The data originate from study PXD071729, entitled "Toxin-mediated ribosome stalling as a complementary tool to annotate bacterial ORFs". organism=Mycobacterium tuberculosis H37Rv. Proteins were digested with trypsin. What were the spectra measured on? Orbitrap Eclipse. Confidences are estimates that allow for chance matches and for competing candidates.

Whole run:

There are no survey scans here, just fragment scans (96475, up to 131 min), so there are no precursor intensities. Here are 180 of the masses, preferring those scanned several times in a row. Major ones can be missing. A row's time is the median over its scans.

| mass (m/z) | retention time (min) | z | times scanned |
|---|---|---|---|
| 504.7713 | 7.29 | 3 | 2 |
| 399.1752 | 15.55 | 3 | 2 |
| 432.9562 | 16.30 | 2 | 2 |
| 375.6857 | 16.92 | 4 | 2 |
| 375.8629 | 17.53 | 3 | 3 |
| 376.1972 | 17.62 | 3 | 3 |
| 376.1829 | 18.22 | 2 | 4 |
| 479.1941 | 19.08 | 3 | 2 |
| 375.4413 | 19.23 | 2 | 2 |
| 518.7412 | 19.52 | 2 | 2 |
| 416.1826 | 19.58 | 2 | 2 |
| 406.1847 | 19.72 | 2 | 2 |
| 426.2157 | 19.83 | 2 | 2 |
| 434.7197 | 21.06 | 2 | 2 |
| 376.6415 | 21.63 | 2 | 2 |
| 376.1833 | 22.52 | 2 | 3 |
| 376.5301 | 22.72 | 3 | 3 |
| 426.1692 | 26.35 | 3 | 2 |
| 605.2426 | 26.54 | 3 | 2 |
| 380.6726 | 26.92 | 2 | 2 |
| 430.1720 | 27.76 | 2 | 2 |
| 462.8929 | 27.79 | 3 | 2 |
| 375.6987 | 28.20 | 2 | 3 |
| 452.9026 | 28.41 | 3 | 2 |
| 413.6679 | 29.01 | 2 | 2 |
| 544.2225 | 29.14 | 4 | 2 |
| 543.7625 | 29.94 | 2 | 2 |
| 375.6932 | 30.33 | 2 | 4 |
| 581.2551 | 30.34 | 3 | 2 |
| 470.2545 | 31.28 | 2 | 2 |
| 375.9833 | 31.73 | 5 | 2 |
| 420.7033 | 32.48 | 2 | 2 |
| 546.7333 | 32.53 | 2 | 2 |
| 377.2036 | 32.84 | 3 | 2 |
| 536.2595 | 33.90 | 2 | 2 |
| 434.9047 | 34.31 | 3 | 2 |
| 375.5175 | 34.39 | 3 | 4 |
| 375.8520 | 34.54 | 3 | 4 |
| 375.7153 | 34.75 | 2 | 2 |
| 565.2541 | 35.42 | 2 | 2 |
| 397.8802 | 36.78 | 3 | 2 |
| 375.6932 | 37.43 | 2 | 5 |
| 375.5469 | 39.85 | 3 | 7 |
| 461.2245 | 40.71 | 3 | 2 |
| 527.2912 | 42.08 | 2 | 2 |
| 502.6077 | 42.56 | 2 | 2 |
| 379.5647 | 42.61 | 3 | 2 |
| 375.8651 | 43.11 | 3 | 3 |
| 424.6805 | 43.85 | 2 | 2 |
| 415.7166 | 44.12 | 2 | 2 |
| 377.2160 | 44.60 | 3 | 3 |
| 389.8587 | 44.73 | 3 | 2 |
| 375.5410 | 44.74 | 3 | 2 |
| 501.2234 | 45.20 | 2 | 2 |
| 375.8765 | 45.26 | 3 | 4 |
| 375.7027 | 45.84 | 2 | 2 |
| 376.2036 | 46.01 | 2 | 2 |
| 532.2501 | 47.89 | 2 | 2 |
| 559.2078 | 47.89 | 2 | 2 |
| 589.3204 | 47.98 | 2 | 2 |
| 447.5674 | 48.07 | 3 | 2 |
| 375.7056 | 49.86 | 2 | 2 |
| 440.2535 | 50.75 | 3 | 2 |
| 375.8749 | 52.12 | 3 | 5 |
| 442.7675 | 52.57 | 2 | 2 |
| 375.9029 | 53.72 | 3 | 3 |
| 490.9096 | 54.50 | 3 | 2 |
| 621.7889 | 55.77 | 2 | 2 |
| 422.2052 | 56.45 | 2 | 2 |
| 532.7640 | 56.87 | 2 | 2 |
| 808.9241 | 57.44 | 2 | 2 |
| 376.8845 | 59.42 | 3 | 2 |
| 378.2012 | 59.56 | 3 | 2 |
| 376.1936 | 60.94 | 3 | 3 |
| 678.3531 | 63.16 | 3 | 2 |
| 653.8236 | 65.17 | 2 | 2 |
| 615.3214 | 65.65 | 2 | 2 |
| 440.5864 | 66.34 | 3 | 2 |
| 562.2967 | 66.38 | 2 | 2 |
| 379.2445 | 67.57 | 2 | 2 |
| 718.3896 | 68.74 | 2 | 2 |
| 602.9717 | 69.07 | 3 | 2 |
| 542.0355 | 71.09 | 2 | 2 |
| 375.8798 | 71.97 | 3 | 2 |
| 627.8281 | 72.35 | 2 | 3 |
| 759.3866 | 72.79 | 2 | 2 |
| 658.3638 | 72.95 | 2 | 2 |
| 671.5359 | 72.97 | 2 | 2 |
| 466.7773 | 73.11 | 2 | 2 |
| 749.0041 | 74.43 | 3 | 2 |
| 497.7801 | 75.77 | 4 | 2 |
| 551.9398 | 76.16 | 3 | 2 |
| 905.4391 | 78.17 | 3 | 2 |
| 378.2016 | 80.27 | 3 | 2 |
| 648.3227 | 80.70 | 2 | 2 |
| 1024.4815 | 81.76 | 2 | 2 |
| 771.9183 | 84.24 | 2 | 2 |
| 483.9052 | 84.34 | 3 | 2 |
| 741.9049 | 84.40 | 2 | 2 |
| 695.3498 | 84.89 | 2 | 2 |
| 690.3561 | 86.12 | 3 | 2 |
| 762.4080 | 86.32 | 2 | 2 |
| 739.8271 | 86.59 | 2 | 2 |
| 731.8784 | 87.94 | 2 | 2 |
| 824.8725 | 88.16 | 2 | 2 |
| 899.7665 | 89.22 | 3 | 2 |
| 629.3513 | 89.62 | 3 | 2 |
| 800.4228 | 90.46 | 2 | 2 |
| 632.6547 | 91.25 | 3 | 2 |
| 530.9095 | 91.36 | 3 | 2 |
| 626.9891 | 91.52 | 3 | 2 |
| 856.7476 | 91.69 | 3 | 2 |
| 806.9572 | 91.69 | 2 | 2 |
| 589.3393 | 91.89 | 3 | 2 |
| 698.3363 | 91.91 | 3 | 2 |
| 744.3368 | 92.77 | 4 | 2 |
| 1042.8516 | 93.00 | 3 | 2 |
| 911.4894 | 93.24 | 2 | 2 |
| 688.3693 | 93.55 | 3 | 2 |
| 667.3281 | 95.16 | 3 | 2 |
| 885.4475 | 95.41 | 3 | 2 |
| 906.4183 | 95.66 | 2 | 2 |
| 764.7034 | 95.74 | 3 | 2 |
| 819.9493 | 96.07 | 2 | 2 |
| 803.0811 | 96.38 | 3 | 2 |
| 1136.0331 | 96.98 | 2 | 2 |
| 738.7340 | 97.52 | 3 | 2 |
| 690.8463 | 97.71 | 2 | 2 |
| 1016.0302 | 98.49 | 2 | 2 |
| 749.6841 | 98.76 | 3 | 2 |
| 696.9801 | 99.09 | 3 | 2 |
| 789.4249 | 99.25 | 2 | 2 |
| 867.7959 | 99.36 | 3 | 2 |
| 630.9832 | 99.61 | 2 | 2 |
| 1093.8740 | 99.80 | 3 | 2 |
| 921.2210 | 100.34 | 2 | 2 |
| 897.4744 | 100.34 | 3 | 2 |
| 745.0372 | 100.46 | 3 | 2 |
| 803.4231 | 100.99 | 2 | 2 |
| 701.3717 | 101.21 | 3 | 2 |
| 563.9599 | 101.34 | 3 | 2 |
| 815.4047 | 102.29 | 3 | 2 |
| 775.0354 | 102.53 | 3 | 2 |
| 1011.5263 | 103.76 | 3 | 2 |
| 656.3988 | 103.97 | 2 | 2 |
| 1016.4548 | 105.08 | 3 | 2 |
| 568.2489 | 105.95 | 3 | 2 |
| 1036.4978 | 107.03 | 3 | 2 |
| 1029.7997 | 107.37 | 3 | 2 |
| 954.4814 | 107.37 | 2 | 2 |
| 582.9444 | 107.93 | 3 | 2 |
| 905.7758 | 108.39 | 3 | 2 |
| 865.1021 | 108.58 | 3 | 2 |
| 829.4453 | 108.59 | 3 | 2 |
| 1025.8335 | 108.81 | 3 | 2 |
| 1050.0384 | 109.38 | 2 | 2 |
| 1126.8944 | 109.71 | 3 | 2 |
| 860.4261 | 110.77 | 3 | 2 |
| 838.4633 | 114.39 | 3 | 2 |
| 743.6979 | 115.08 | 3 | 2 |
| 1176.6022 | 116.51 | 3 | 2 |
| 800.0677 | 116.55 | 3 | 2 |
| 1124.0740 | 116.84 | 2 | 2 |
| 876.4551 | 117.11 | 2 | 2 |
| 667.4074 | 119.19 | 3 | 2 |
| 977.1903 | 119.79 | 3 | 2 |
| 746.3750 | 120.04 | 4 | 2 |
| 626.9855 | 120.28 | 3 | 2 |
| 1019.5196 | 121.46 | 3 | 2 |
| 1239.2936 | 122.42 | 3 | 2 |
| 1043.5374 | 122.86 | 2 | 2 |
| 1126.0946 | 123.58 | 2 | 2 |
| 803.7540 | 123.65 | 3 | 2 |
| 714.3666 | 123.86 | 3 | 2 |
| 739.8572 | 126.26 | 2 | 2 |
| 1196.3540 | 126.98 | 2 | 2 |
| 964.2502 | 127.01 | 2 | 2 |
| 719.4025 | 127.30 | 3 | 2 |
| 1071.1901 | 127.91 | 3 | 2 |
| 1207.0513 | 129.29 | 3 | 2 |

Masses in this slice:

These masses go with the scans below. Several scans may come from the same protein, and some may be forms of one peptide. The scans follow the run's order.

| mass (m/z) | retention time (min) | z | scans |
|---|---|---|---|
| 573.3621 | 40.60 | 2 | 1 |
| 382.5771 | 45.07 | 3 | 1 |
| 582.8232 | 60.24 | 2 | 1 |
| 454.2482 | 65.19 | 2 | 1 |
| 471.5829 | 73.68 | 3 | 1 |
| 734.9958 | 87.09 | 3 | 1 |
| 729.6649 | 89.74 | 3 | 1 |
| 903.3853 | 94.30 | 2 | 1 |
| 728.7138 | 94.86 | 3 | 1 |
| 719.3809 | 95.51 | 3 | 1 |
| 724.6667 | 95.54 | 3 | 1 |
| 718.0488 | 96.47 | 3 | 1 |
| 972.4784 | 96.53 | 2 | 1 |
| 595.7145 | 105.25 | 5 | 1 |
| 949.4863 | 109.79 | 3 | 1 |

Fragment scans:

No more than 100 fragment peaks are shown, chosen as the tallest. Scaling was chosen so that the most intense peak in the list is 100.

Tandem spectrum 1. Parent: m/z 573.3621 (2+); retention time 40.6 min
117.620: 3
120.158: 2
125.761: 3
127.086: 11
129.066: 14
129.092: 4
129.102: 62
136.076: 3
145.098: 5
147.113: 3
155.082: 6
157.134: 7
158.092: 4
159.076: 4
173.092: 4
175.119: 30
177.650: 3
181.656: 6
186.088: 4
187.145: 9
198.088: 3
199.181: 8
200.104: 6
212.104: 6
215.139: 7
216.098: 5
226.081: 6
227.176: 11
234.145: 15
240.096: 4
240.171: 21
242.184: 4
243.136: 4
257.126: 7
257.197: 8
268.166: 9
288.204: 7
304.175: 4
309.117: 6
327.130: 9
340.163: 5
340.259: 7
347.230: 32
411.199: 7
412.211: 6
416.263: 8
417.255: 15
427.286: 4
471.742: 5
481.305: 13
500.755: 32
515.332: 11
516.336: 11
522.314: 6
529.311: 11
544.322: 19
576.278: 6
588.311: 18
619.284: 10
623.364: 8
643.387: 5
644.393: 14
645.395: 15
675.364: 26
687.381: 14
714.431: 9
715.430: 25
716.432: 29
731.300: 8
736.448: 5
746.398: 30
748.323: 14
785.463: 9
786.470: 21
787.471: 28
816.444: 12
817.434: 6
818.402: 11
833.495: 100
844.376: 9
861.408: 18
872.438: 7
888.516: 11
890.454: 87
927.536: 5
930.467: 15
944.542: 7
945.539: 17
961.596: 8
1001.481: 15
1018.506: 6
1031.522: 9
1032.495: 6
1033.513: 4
Peaks accounted for: 157.134 a2 | 158.092 y1-NH3 | 175.119 y1 | 288.204 y2 | 417.255 y7²⁺ | 481.305 y8²⁺ | 522.314 y4 | 623.364 y5 | 736.448 y6 | 833.495 y7 | 961.596 y8
Peptide candidates:
- ALKPITHPLR [high]
Protein: Putative coenzyme F420-dependent oxidoreductase Rv3520c (Rv3520c, O53565)
Likely also present: GAQGSAMQQLR (2+, m/z 573.79): 129.066 b2 | 257.126 b3 | 416.263 y3 | 544.322 y4 | 675.364 y5 | 746.398 y6 | 890.454 y8 | 1018.506 y9

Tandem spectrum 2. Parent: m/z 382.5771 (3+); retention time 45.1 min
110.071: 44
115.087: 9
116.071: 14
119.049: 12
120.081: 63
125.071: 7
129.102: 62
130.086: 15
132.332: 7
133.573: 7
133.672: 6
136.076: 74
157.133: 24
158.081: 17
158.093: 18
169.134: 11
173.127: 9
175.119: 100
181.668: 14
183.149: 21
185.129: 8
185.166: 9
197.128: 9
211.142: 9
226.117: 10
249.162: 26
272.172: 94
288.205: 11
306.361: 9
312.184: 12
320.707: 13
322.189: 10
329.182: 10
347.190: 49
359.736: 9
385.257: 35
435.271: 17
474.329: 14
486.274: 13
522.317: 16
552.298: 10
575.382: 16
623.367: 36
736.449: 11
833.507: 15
Same neutral mass as scan 1, in a different charge state, but 4 min later. The peaks in common include scan 1's y1, y2, y4, y5, y6 and y7.
Peaks accounted for: 110.071 imm H | 157.133 a2 | 158.093 y1-NH3 | 175.119 y1 | 185.129 b2 | 197.128 b4-NH3²⁺ | 288.205 y2 | 312.184 y5²⁺ | 385.257 y3 | 522.317 y4 | 623.367 y5 | 736.449 y6 | 833.507 y7
Peptide candidates:
- ALKPITHPLR [high]
Protein: Putative coenzyme F420-dependent oxidoreductase Rv3520c (Rv3520c, O53565)

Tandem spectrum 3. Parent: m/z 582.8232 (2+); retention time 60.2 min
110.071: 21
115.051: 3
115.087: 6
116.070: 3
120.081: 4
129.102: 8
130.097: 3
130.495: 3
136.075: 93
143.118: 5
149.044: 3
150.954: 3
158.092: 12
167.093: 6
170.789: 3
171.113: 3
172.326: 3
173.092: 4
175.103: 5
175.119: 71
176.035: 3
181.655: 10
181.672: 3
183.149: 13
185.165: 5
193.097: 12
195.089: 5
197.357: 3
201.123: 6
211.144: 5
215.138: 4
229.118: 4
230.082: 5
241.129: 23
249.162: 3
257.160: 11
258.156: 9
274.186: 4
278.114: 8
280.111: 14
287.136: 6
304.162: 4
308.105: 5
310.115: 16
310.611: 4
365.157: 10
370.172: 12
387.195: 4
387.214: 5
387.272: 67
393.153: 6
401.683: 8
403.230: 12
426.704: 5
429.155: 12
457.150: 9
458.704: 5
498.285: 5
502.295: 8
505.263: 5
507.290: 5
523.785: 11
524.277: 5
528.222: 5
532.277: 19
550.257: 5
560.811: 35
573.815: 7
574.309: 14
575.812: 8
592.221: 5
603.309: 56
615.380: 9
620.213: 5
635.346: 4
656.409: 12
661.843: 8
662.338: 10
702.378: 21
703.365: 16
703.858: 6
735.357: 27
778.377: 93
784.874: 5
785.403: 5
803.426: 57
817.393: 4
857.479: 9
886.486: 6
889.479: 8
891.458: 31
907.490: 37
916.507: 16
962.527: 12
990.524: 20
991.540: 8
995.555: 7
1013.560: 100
Peaks accounted for: 136.075 imm Y | 158.092 y1-NH3 | 175.119 y1 | 201.123 int ID-CO | 229.118 int ID | 241.129 b2-NH3 | 257.160 y2-NH3 | 258.156 b2 | 274.186 y2 | 370.172 b3-NH3 | 387.195 b3 | 387.272 y3 | 502.295 y4 | 505.263 int YIDI | 523.785 y8-NH3²⁺ | 550.257 b4 | 573.815 p-H2O²⁺ | 574.309 p-NH3²⁺ | 615.380 y5 | 778.377 b6 | 889.479 y7-H2O | 891.458 b7 | 907.490 y7 | 962.527 a8 | 990.524 b8
Peptide candidates:
- TREYIDIVR [high]
Protein: Putative coenzyme F420-dependent oxidoreductase Rv3520c (Rv3520c, O53565)
Likely also present: GGYM[Oxidation]DGHPLTVAEVER (3+, m/z 582.94): 115.051 b2 | 278.114 b3 | 304.162 y2 | 403.230 y3 | 603.309 y5 | 702.378 y6 | 803.426 y7 | 916.507 y8 | 1013.560 y9

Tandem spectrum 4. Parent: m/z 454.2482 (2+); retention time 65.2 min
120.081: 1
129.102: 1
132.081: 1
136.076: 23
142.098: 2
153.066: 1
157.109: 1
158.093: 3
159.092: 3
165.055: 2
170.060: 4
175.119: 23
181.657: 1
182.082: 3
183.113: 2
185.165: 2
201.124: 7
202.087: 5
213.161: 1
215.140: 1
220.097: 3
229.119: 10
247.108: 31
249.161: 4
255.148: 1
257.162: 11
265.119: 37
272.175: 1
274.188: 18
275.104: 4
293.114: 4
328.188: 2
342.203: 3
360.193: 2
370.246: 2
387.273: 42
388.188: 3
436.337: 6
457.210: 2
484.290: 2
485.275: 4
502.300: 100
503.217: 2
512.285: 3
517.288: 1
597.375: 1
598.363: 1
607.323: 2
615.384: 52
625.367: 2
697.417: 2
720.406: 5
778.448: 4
Compared with scan 3, the neutral mass is about 257.15 Da lighter. The peaks in common include that scan's y1, y2, y3, y4 and y5. Moved by the same mass: scan 3's b4 to 293.114 (b2 here).
Peaks accounted for: 136.076 imm Y | 157.109 y1-H2O | 158.093 y1-NH3 | 175.119 y1 | 185.165 int IV-CO | 201.124 int ID-CO | 213.161 int IV | 229.119 int ID | 257.162 y2-NH3 | 265.119 a2 | 274.188 y2 | 275.104 b2-H2O | 293.114 b2 | 328.188 int DIV | 342.203 int IDI | 370.246 y3-NH3 | 387.273 y3 | 388.188 b3-H2O | 484.290 y4-H2O | 485.275 y4-NH3 | 502.300 y4 | 503.217 b4-H2O | 597.375 y5-H2O | 598.363 y5-NH3 | 615.384 y5 | 778.448 y6
Peptide candidates:
- EYIDIVR [high]
Protein: Putative coenzyme F420-dependent oxidoreductase Rv3520c (Rv3520c, O53565)

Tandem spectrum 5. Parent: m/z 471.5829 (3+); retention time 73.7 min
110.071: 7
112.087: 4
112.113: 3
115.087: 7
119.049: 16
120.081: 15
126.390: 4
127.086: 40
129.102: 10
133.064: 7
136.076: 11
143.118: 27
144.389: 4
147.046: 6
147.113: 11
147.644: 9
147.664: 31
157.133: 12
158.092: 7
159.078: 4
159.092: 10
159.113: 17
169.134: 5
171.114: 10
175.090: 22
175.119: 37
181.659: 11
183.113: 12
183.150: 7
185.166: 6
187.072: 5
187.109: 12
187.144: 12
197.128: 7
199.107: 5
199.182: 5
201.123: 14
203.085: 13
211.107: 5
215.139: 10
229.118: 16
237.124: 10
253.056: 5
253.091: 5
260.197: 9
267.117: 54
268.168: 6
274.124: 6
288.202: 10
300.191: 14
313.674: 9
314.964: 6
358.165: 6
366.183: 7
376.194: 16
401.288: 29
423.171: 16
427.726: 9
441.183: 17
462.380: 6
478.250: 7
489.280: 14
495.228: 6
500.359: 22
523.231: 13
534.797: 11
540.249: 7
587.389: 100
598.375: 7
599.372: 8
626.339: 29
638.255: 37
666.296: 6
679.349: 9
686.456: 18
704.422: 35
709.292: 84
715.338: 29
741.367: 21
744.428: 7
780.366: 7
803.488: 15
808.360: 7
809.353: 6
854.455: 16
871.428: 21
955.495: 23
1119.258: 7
Peaks accounted for: 110.071 imm H | 112.087 imm R-NH3 | 158.092 y1-NH3 | 175.090 a2 | 175.119 y1 | 203.085 b2 | 274.124 b3 | 313.674 y6²⁺ | 376.194 y4 | 427.726 y8²⁺ | 478.250 y9²⁺ | 489.280 y5 | 534.797 y10²⁺ | 626.339 y6 | 741.367 y7 | 854.455 y8 | 955.495 y9
Peptide candidates:
- AMAALTLDHLSGGR [high]
Protein: Putative coenzyme F420-dependent oxidoreductase Rv3520c (Rv3520c, O53565)

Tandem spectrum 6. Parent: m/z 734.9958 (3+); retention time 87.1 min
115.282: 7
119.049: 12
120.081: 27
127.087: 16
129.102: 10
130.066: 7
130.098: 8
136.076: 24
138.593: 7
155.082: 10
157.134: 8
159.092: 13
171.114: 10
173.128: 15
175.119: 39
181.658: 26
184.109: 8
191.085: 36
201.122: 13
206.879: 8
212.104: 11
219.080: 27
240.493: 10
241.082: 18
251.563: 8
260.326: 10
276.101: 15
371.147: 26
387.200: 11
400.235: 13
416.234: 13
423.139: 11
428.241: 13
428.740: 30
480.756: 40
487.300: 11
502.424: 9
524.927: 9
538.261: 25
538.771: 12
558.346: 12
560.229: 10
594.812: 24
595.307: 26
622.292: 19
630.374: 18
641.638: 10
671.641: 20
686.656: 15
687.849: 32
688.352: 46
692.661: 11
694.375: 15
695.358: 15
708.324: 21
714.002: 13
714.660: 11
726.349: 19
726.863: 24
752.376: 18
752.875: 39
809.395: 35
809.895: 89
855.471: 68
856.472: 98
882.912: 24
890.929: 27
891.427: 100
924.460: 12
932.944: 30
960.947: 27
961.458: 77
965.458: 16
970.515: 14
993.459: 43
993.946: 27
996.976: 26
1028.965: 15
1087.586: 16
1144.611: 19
Peaks accounted for: 120.081 imm F | 136.076 imm Y | 155.082 b2-CH4SO | 159.092 imm W | 175.119 y1 | 191.085 a2 | 212.104 b3-CH4SO | 219.080 b2 | 276.101 b3 | 400.235 y4 | 416.234 y8²⁺ | 423.139 b4 | 480.756 y9²⁺ | 538.261 y10²⁺ | 594.812 y11²⁺ | 687.849 y12²⁺ | 688.352 y12²⁺ 13C | 752.376 y13²⁺ | 809.395 y14²⁺ | 890.929 y15²⁺
Peptide candidates:
- M[Oxidation]AGM[Oxidation]YNEWLDEGFARPGAR [high]
Protein: Putative coenzyme F420-dependent oxidoreductase Rv3520c (Rv3520c, O53565)

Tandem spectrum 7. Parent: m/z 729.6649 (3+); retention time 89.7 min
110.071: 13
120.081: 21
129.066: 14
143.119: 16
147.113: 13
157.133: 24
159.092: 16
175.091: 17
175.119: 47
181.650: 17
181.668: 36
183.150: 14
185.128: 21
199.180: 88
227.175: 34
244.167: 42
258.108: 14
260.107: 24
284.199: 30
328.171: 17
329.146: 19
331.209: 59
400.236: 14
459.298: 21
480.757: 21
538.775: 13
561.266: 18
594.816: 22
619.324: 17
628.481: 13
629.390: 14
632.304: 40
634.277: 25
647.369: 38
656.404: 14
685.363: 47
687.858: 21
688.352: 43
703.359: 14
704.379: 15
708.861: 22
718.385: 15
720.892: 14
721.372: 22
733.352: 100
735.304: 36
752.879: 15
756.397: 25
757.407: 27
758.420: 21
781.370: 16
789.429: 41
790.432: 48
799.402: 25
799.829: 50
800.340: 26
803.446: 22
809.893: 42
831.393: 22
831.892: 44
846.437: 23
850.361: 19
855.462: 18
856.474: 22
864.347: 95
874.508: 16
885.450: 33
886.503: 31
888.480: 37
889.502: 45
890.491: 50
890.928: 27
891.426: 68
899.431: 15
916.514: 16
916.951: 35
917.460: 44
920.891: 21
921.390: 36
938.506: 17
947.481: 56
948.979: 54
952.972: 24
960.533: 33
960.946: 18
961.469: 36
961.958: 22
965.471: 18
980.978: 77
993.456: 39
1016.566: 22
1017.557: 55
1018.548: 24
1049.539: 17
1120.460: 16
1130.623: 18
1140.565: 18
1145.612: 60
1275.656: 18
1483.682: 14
Relative to scan 6, this peptide measures about 15.99 Da lighter. The peaks in common include scan 6's y1, y4, y9²⁺, y11²⁺, y12²⁺ and y15²⁺. Shifted by that mass: scan 6's b3 to 260.107.
Peaks accounted for: 120.081 imm F | 159.092 imm W | 175.091 a2 | 175.119 y1 | 260.107 b3 | 400.236 y4 | 480.757 y9²⁺ | 594.816 y11²⁺ | 687.858 y12²⁺ | 757.407 y7-NH3 | 890.928 y15²⁺
Peptide candidates:
- MAGM[Oxidation]YNEWLDEGFARPGAR [fairly high]
Protein: Putative coenzyme F420-dependent oxidoreductase Rv3520c (Rv3520c, O53565)

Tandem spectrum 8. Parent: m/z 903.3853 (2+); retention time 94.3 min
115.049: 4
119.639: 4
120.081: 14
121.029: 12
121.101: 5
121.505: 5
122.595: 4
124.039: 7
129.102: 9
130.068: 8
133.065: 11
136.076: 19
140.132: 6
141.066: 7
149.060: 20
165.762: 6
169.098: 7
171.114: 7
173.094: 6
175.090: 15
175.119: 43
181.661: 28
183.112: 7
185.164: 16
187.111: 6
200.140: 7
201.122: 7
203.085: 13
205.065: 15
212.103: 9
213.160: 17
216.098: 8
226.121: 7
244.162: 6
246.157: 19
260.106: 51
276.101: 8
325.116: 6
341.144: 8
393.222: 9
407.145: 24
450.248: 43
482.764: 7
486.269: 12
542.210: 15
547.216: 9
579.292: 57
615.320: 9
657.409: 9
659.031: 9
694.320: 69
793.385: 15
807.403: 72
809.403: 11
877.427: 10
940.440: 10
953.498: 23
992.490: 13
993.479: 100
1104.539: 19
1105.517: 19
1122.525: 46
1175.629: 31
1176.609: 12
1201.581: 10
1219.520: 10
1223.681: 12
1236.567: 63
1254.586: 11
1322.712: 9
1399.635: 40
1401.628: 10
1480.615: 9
Peaks accounted for: 120.081 imm F | 136.076 imm Y | 175.090 a2 | 175.119 y1 | 203.085 b2 | 205.065 int GM[Oxidation] | 246.157 y2 | 260.106 b3 | 276.101 int AGM[Oxidation] | 393.222 y3 | 407.145 b4 | 450.248 y4 | 579.292 y5 | 694.320 y6 | 807.403 y7 | 993.479 y8 | 1122.525 y9 | 1236.567 y10 | 1399.635 y11
Peptide candidates:
- MAGM[Oxidation]YNEWLDEGFAR [high]
Protein: Putative coenzyme F420-dependent oxidoreductase Rv3520c (Rv3520c, O53565)

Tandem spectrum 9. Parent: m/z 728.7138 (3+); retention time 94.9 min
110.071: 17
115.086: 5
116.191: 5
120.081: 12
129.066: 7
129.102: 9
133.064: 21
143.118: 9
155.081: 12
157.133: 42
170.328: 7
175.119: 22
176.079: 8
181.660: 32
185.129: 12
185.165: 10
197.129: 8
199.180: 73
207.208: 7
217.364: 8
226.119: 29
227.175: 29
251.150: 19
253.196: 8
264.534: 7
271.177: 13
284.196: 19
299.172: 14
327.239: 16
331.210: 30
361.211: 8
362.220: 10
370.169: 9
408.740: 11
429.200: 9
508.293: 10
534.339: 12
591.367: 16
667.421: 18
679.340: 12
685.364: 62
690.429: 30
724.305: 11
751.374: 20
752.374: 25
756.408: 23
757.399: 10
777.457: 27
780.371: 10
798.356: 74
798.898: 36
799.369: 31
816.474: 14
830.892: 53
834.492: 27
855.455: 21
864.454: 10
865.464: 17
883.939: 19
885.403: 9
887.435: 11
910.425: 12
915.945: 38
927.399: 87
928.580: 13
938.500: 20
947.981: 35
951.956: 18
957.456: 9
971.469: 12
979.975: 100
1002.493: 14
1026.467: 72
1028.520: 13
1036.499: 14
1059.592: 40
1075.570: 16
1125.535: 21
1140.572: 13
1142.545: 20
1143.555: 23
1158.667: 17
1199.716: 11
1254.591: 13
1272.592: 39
Peaks accounted for: 110.071 imm H | 175.119 y1 | 251.150 b2 | 284.196 int ILG | 408.740 b9-H2O²⁺ | 534.339 b5 | 591.367 b6 | 685.364 b14-NH3²⁺ | 690.429 b7 | 724.305 y5-NH3 | 777.457 b8 | 798.356 y6 | 816.474 b9-H2O | 834.492 b9 | 927.399 y7 | 1026.467 y8 | 1059.592 b11 | 1125.535 y9 | 1158.667 b12
Peptide candidates:
- HILGLGVSGPQVVEGW[Dioxidation]YGQR [fairly high]
Protein: Putative coenzyme F420-dependent oxidoreductase Rv3520c (Rv3520c, O53565)

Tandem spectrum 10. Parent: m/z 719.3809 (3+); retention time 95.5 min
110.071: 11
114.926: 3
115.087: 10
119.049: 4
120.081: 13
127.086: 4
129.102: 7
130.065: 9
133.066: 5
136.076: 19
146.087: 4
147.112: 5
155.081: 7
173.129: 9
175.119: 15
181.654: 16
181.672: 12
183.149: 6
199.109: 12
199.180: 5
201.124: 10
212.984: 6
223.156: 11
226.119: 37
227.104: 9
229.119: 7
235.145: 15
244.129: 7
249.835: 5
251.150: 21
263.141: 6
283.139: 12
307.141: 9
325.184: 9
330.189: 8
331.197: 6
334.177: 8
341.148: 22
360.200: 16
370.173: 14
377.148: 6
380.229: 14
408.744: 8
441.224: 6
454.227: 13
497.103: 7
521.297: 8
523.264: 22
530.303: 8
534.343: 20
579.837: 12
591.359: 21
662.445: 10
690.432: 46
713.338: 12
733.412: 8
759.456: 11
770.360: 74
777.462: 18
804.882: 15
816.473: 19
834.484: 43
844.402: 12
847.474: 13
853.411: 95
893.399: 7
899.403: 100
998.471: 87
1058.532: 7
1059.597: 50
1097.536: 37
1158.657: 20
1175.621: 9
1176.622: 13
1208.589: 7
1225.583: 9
Against scan 9, the neutral mass is about 28.00 Da lighter. Recurring here: that scan's b5, b6, b7, b8, b9, b11, b12 and y1. Moved by the same mass: that scan's y6 to 770.360, y7 to 899.403, y8 to 998.471, y9 to 1097.536.
Peaks accounted for: 110.071 imm H | 127.086 int GP-CO | 136.076 imm Y | 155.081 int GP | 175.119 y1 | 201.124 int VE-CO | 223.156 a2 | 226.119 int PQ | 229.119 int VE | 244.129 int GVS | 251.150 b2 | 283.139 int GPQ | 360.200 y3 | 370.173 int SGPQ | 377.148 int EGW[Trp->Kynurenin] | 380.229 b8-H2O²⁺ | 408.744 b9-H2O²⁺ | 521.297 b11-H2O²⁺ | 523.264 y4 | 530.303 b11²⁺ | 534.343 b5 | 579.837 b12²⁺ | 591.359 b6 | 690.432 b7 | 713.338 y5 | 759.456 b8-H2O | 770.360 y6 | 777.462 b8 | 816.473 b9-H2O | 834.484 b9 | 899.403 y7 | 998.471 y8 | 1059.597 b11 | 1097.536 y9 | 1158.657 b12
Peptide candidates:
- HILGLGVSGPQVVEGW[Trp->Kynurenin]YGQR [fairly high]
Protein: Putative coenzyme F420-dependent oxidoreductase Rv3520c (Rv3520c, O53565)

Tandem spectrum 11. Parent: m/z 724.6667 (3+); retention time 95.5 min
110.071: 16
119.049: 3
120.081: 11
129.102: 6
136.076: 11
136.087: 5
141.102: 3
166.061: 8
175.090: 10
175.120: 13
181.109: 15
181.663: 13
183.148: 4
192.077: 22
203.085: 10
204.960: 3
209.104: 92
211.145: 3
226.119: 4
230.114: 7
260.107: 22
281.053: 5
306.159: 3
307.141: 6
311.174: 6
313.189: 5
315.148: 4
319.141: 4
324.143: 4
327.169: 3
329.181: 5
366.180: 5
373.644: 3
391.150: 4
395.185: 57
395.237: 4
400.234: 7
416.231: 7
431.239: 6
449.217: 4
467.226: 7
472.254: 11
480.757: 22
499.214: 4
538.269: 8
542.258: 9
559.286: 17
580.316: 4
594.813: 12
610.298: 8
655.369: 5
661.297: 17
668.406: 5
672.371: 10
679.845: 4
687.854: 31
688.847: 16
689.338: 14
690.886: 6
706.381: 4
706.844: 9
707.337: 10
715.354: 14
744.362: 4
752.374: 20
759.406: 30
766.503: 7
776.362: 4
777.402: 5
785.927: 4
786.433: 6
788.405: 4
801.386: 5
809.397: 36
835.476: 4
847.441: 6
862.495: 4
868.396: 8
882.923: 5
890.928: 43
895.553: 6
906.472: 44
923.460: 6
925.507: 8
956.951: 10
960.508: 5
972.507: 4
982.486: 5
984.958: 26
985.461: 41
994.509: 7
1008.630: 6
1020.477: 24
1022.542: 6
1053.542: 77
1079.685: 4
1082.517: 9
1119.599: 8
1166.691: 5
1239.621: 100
Peaks accounted for: 120.081 imm F | 136.076 imm Y | 175.090 a2 | 175.120 y1 | 203.085 b2 | 226.119 int PGA | 260.107 b3 | 391.150 b4 | 400.234 y4 | 416.231 y8²⁺ | 480.757 y9²⁺ | 538.269 y10²⁺ | 594.813 y11²⁺ | 687.854 y12²⁺ | 752.374 y13²⁺ | 809.397 y14²⁺ | 890.928 y15²⁺ | 960.508 y9 | 984.958 y17²⁺ | 985.461 y17²⁺ 13C | 1020.477 y18²⁺
Peptide candidates:
- MAGMYNEWLDEGFARPGAR at M+1 [high]
Protein: Putative coenzyme F420-dependent oxidoreductase Rv3520c (Rv3520c, O53565)

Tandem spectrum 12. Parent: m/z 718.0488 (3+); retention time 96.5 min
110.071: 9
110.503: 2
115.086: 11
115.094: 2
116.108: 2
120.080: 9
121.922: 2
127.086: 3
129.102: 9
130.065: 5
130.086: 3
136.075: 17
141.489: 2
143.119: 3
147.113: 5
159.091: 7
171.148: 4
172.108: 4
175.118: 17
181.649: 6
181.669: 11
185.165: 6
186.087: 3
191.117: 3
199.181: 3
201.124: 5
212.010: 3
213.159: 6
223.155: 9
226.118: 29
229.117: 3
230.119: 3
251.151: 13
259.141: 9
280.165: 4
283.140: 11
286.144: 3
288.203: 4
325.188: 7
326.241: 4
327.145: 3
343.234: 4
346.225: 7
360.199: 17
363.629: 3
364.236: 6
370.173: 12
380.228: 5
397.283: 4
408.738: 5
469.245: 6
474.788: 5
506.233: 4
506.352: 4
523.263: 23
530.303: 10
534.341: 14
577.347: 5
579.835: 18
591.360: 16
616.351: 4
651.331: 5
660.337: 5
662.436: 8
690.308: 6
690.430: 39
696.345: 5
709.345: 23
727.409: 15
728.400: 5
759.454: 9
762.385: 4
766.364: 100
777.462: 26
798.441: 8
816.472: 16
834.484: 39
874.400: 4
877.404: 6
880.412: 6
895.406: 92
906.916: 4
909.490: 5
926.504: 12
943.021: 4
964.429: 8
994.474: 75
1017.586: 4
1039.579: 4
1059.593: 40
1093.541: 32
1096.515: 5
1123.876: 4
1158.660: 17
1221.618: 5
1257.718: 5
Compared with scan 10, this peptide measures about 4.00 Da lighter. The peaks in common include that scan's b9, b11, b11²⁺, b12, b12²⁺, y1, y3 and y4. Moved by the same mass: that scan's y5 to 709.345, y6 to 766.364, y7 to 895.406, y8 to 994.474, y9 to 1093.541.
Peaks accounted for: 110.071 imm H | 136.075 imm Y | 159.091 imm W | 175.118 y1 | 186.087 int GQ | 201.124 int VE-CO | 223.155 a2 | 226.118 int PQ | 229.117 int VE | 251.151 b2 | 283.140 int GPQ | 325.188 int PQV | 346.225 b3-H2O | 360.199 y3 | 364.236 b3 | 370.173 int SGPQ | 380.228 b8-H2O²⁺ | 397.283 int ILGL | 408.738 b9-H2O²⁺ | 506.233 y4-NH3 | 523.263 y4 | 530.303 b11²⁺ | 534.341 b5 | 579.835 b12²⁺ | 591.360 b6 | 662.436 a7 | 690.430 b7 | 709.345 y5 | 759.454 b8-H2O | 766.364 y6 | 777.462 b8 | 816.472 b9-H2O | 834.484 b9 | 877.404 y7-H2O | 895.406 y7 | 994.474 y8 | 1059.593 b11 | 1093.541 y9 | 1158.660 b12
Peptide candidates:
- HILGLGVSGPQVVEGWYGQR [high]
Protein: Putative coenzyme F420-dependent oxidoreductase Rv3520c (Rv3520c, O53565)

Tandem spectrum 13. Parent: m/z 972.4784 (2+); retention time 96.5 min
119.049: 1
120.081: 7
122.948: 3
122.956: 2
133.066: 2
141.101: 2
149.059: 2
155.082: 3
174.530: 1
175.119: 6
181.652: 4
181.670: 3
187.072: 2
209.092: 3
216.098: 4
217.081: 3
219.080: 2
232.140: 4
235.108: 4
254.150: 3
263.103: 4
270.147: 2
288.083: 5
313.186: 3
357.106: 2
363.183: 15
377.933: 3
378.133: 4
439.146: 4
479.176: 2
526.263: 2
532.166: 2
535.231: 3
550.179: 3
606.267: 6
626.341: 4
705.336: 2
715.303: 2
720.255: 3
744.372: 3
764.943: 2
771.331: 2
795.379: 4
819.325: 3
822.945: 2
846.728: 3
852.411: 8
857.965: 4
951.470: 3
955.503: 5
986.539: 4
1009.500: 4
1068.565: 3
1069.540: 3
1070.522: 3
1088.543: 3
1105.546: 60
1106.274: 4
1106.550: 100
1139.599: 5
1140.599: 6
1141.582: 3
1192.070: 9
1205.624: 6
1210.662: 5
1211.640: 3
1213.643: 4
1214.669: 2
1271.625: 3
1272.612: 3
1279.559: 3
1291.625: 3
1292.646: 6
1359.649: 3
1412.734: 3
Peaks accounted for: 175.119 y1 | 232.140 y2 | 626.341 y6 | 715.303 b7-H2O | 955.503 y9 | 1068.565 y10 | 1139.599 y11 | 1140.599 y11 13C | 1210.662 y12 | 1412.734 y14
Peptide candidates:
- TPTAC[Carbamidomethyl]AMAALTLDHLSGGR at M+1 [medium]
Protein: Putative coenzyme F420-dependent oxidoreductase Rv3520c (Rv3520c, O53565), if the peptide is right

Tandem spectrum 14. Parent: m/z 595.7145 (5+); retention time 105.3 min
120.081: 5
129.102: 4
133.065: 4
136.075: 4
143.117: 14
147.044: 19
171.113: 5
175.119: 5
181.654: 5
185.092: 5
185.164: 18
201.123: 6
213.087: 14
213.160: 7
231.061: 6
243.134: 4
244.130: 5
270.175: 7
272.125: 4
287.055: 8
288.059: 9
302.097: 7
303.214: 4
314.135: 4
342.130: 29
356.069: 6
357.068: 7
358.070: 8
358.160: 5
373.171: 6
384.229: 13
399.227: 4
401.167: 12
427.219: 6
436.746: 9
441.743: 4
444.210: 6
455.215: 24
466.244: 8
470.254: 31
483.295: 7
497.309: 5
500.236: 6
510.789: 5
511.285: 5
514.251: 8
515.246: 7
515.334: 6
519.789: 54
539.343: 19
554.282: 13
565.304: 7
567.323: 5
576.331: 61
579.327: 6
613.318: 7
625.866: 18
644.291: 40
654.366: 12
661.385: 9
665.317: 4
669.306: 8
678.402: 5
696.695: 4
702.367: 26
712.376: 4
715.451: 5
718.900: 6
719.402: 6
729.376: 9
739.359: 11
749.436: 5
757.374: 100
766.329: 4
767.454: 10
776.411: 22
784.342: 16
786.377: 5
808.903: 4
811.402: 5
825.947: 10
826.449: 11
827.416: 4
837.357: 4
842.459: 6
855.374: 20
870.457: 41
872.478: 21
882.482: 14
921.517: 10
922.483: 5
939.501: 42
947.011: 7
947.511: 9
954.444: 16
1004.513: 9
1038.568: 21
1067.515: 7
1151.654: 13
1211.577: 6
Peaks accounted for: 129.102 y1-H2O | 143.117 int AV-CO | 171.113 int AV | 185.092 int PD-CO | 185.164 int LV-CO | 213.087 int PD | 213.160 int LV | 231.061 int DD | 243.134 int EI | 244.130 b2 | 270.175 y4²⁺ | 272.125 int EAA | 302.097 int DDA | 303.214 y2 | 314.135 b6-NH3²⁺ | 342.130 int PDE | 358.160 int DEL | 373.171 b3 | 384.229 y6²⁺ | 399.227 int DAVI | 401.167 int EAAE | 427.219 b8-NH3²⁺ | 441.743 y7²⁺ | 444.210 b4 | 455.215 int IPDE | 470.254 y8²⁺ | 510.789 y9-H2O²⁺ | 515.246 b5 | 519.789 y9²⁺ | 539.343 y4 | 554.282 int PDELV | 567.323 y10-H2O²⁺ | 576.331 y10²⁺ | 625.866 y11²⁺ | 644.291 b6 | 654.366 y5 | 661.385 y12²⁺ | 669.306 int PDELVD | 702.367 y19³⁺ | 712.376 b13²⁺ | 718.900 y13²⁺ | 719.402 y13²⁺ 13C | 729.376 a7 | 739.359 b7-H2O | 749.436 y6-H2O | 757.374 b7 | 767.454 y6 | 776.411 y14²⁺ | 825.947 y15²⁺ | 826.449 y15²⁺ 13C | 842.459 a8 | 870.457 b8 | 882.482 y7 | 922.483 y8-NH3 | 939.501 y8 | 947.011 y17²⁺ | 947.511 y17²⁺ 13C | 1004.513 y18²⁺ | 1038.568 y9 | 1151.654 y10 | 1211.577 b11
Peptide candidates:
- KDEAAEIIPDELVDDAVIVGDIDHVRK [high]
Protein: Putative coenzyme F420-dependent oxidoreductase Rv3520c (Rv3520c, O53565)

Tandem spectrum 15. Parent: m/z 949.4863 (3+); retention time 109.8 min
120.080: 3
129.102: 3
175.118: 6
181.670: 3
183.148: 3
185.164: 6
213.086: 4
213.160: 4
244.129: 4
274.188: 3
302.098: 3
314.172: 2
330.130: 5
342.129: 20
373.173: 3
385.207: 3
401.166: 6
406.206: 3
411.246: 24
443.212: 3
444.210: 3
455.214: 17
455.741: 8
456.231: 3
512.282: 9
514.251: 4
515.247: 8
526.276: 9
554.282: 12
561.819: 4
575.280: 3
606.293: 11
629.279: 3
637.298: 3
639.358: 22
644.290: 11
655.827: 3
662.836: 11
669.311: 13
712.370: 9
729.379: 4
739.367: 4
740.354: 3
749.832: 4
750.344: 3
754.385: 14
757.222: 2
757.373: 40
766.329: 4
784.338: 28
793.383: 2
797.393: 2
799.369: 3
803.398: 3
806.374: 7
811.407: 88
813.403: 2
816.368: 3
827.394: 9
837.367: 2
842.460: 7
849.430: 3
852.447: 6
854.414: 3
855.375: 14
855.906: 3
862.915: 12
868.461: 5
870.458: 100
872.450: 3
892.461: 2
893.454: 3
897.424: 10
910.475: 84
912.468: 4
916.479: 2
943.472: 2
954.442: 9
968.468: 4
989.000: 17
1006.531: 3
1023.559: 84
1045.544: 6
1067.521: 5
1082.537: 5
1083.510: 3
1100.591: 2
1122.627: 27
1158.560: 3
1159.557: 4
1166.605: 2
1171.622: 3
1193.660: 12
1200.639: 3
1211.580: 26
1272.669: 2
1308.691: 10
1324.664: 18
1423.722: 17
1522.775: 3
Against scan 14, the neutral mass is about 128.10 Da lighter. Recurring here: scan 14's b3, b4, b5, b6, b7, b8, b11 and b13²⁺. Moved by the same mass: that scan's y2 to 175.118 (y1 here), y4 to 411.246 (y3 here), y5 to 526.276 (y4 here), y6 to 639.358 (y5 here), y7 to 754.385 (y6 here).
Peaks accounted for: 175.118 y1 | 185.164 int LV-CO | 213.086 int PD | 213.160 int LV | 244.129 b2 | 274.188 y2 | 302.098 int DDA | 314.172 int AEI | 330.130 int VDD | 342.129 int PDE | 373.173 b3 | 385.207 int AAEI | 401.166 int EAAE | 406.206 y7²⁺ | 411.246 y3 | 443.212 int LVDD | 444.210 b4 | 455.214 int IPDE | 455.741 y8²⁺ | 512.282 y9²⁺ | 515.247 b5 | 526.276 y4 | 554.282 int PDELV | 561.819 y10²⁺ | 606.293 b11²⁺ | 639.358 y5 | 644.290 b6 | 662.836 b12²⁺ | 669.311 int PDELVD | 712.370 b13²⁺ | 729.379 a7 | 739.367 b7-H2O | 754.385 y6 | 757.373 b7 | 811.407 y7 | 827.394 b15²⁺ | 842.460 a8 | 852.447 b8-H2O | 862.915 b16²⁺ | 870.458 b8 | 892.461 y8-H2O | 893.454 y8-NH3 | 910.475 y8 | 989.000 y18²⁺ | 1006.531 y9-NH3 | 1023.559 y9 | 1045.544 y19²⁺ | 1082.537 b10 | 1122.627 y10 | 1166.605 y21²⁺ | 1193.660 y11 | 1211.580 b11 | 1308.691 y12 | 1324.664 b12 | 1423.722 b13 | 1522.775 y14
Peptide candidates:
- KDEAAEIIPDELVDDAVIVGDIDHVR [high]
Protein: Putative coenzyme F420-dependent oxidoreductase Rv3520c (Rv3520c, O53565)

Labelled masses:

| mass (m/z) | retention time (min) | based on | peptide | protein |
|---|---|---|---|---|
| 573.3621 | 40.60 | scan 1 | ALKPITHPLR | Rv3520c |
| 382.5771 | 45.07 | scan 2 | ALKPITHPLR | Rv3520c |
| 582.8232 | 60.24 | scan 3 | TREYIDIVR | Rv3520c |
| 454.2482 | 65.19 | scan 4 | EYIDIVR | Rv3520c |
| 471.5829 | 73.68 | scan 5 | AMAALTLDHLSGGR | Rv3520c |
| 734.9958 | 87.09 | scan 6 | M[Oxidation]AGM[Oxidation]YNEWLDEGFARPGAR | Rv3520c |
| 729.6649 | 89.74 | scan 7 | MAGM[Oxidation]YNEWLDEGFARPGAR | Rv3520c |
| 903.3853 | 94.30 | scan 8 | MAGM[Oxidation]YNEWLDEGFAR | Rv3520c |
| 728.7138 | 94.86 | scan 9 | HILGLGVSGPQVVEGW[Dioxidation]YGQR | Rv3520c |
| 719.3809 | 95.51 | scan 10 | HILGLGVSGPQVVEGW[Trp->Kynurenin]YGQR | Rv3520c |
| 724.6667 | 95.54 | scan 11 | MAGMYNEWLDEGFARPGAR at M+1 | Rv3520c |
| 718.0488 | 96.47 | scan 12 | HILGLGVSGPQVVEGWYGQR | Rv3520c |
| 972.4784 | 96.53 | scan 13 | TPTAC[Carbamidomethyl]AMAALTLDHLSGGR at M+1 (uncertain) | Rv3520c, if the peptide is right |
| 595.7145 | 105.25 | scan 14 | KDEAAEIIPDELVDDAVIVGDIDHVRK | Rv3520c |
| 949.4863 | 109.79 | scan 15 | KDEAAEIIPDELVDDAVIVGDIDHVR | Rv3520c |

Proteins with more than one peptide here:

- Scans 1, 2, 3, 4, 5, 6, 7, 8, 9, 10, 11, 12, 14 and 15: 9 peptides of Putative coenzyme F420-dependent oxidoreductase Rv3520c (Rv3520c, O53565). These scans cover residues 79-112, 120-128, 159-168, 202-220 and 291-317 of its 347 residues. Scan 13 may belong here too.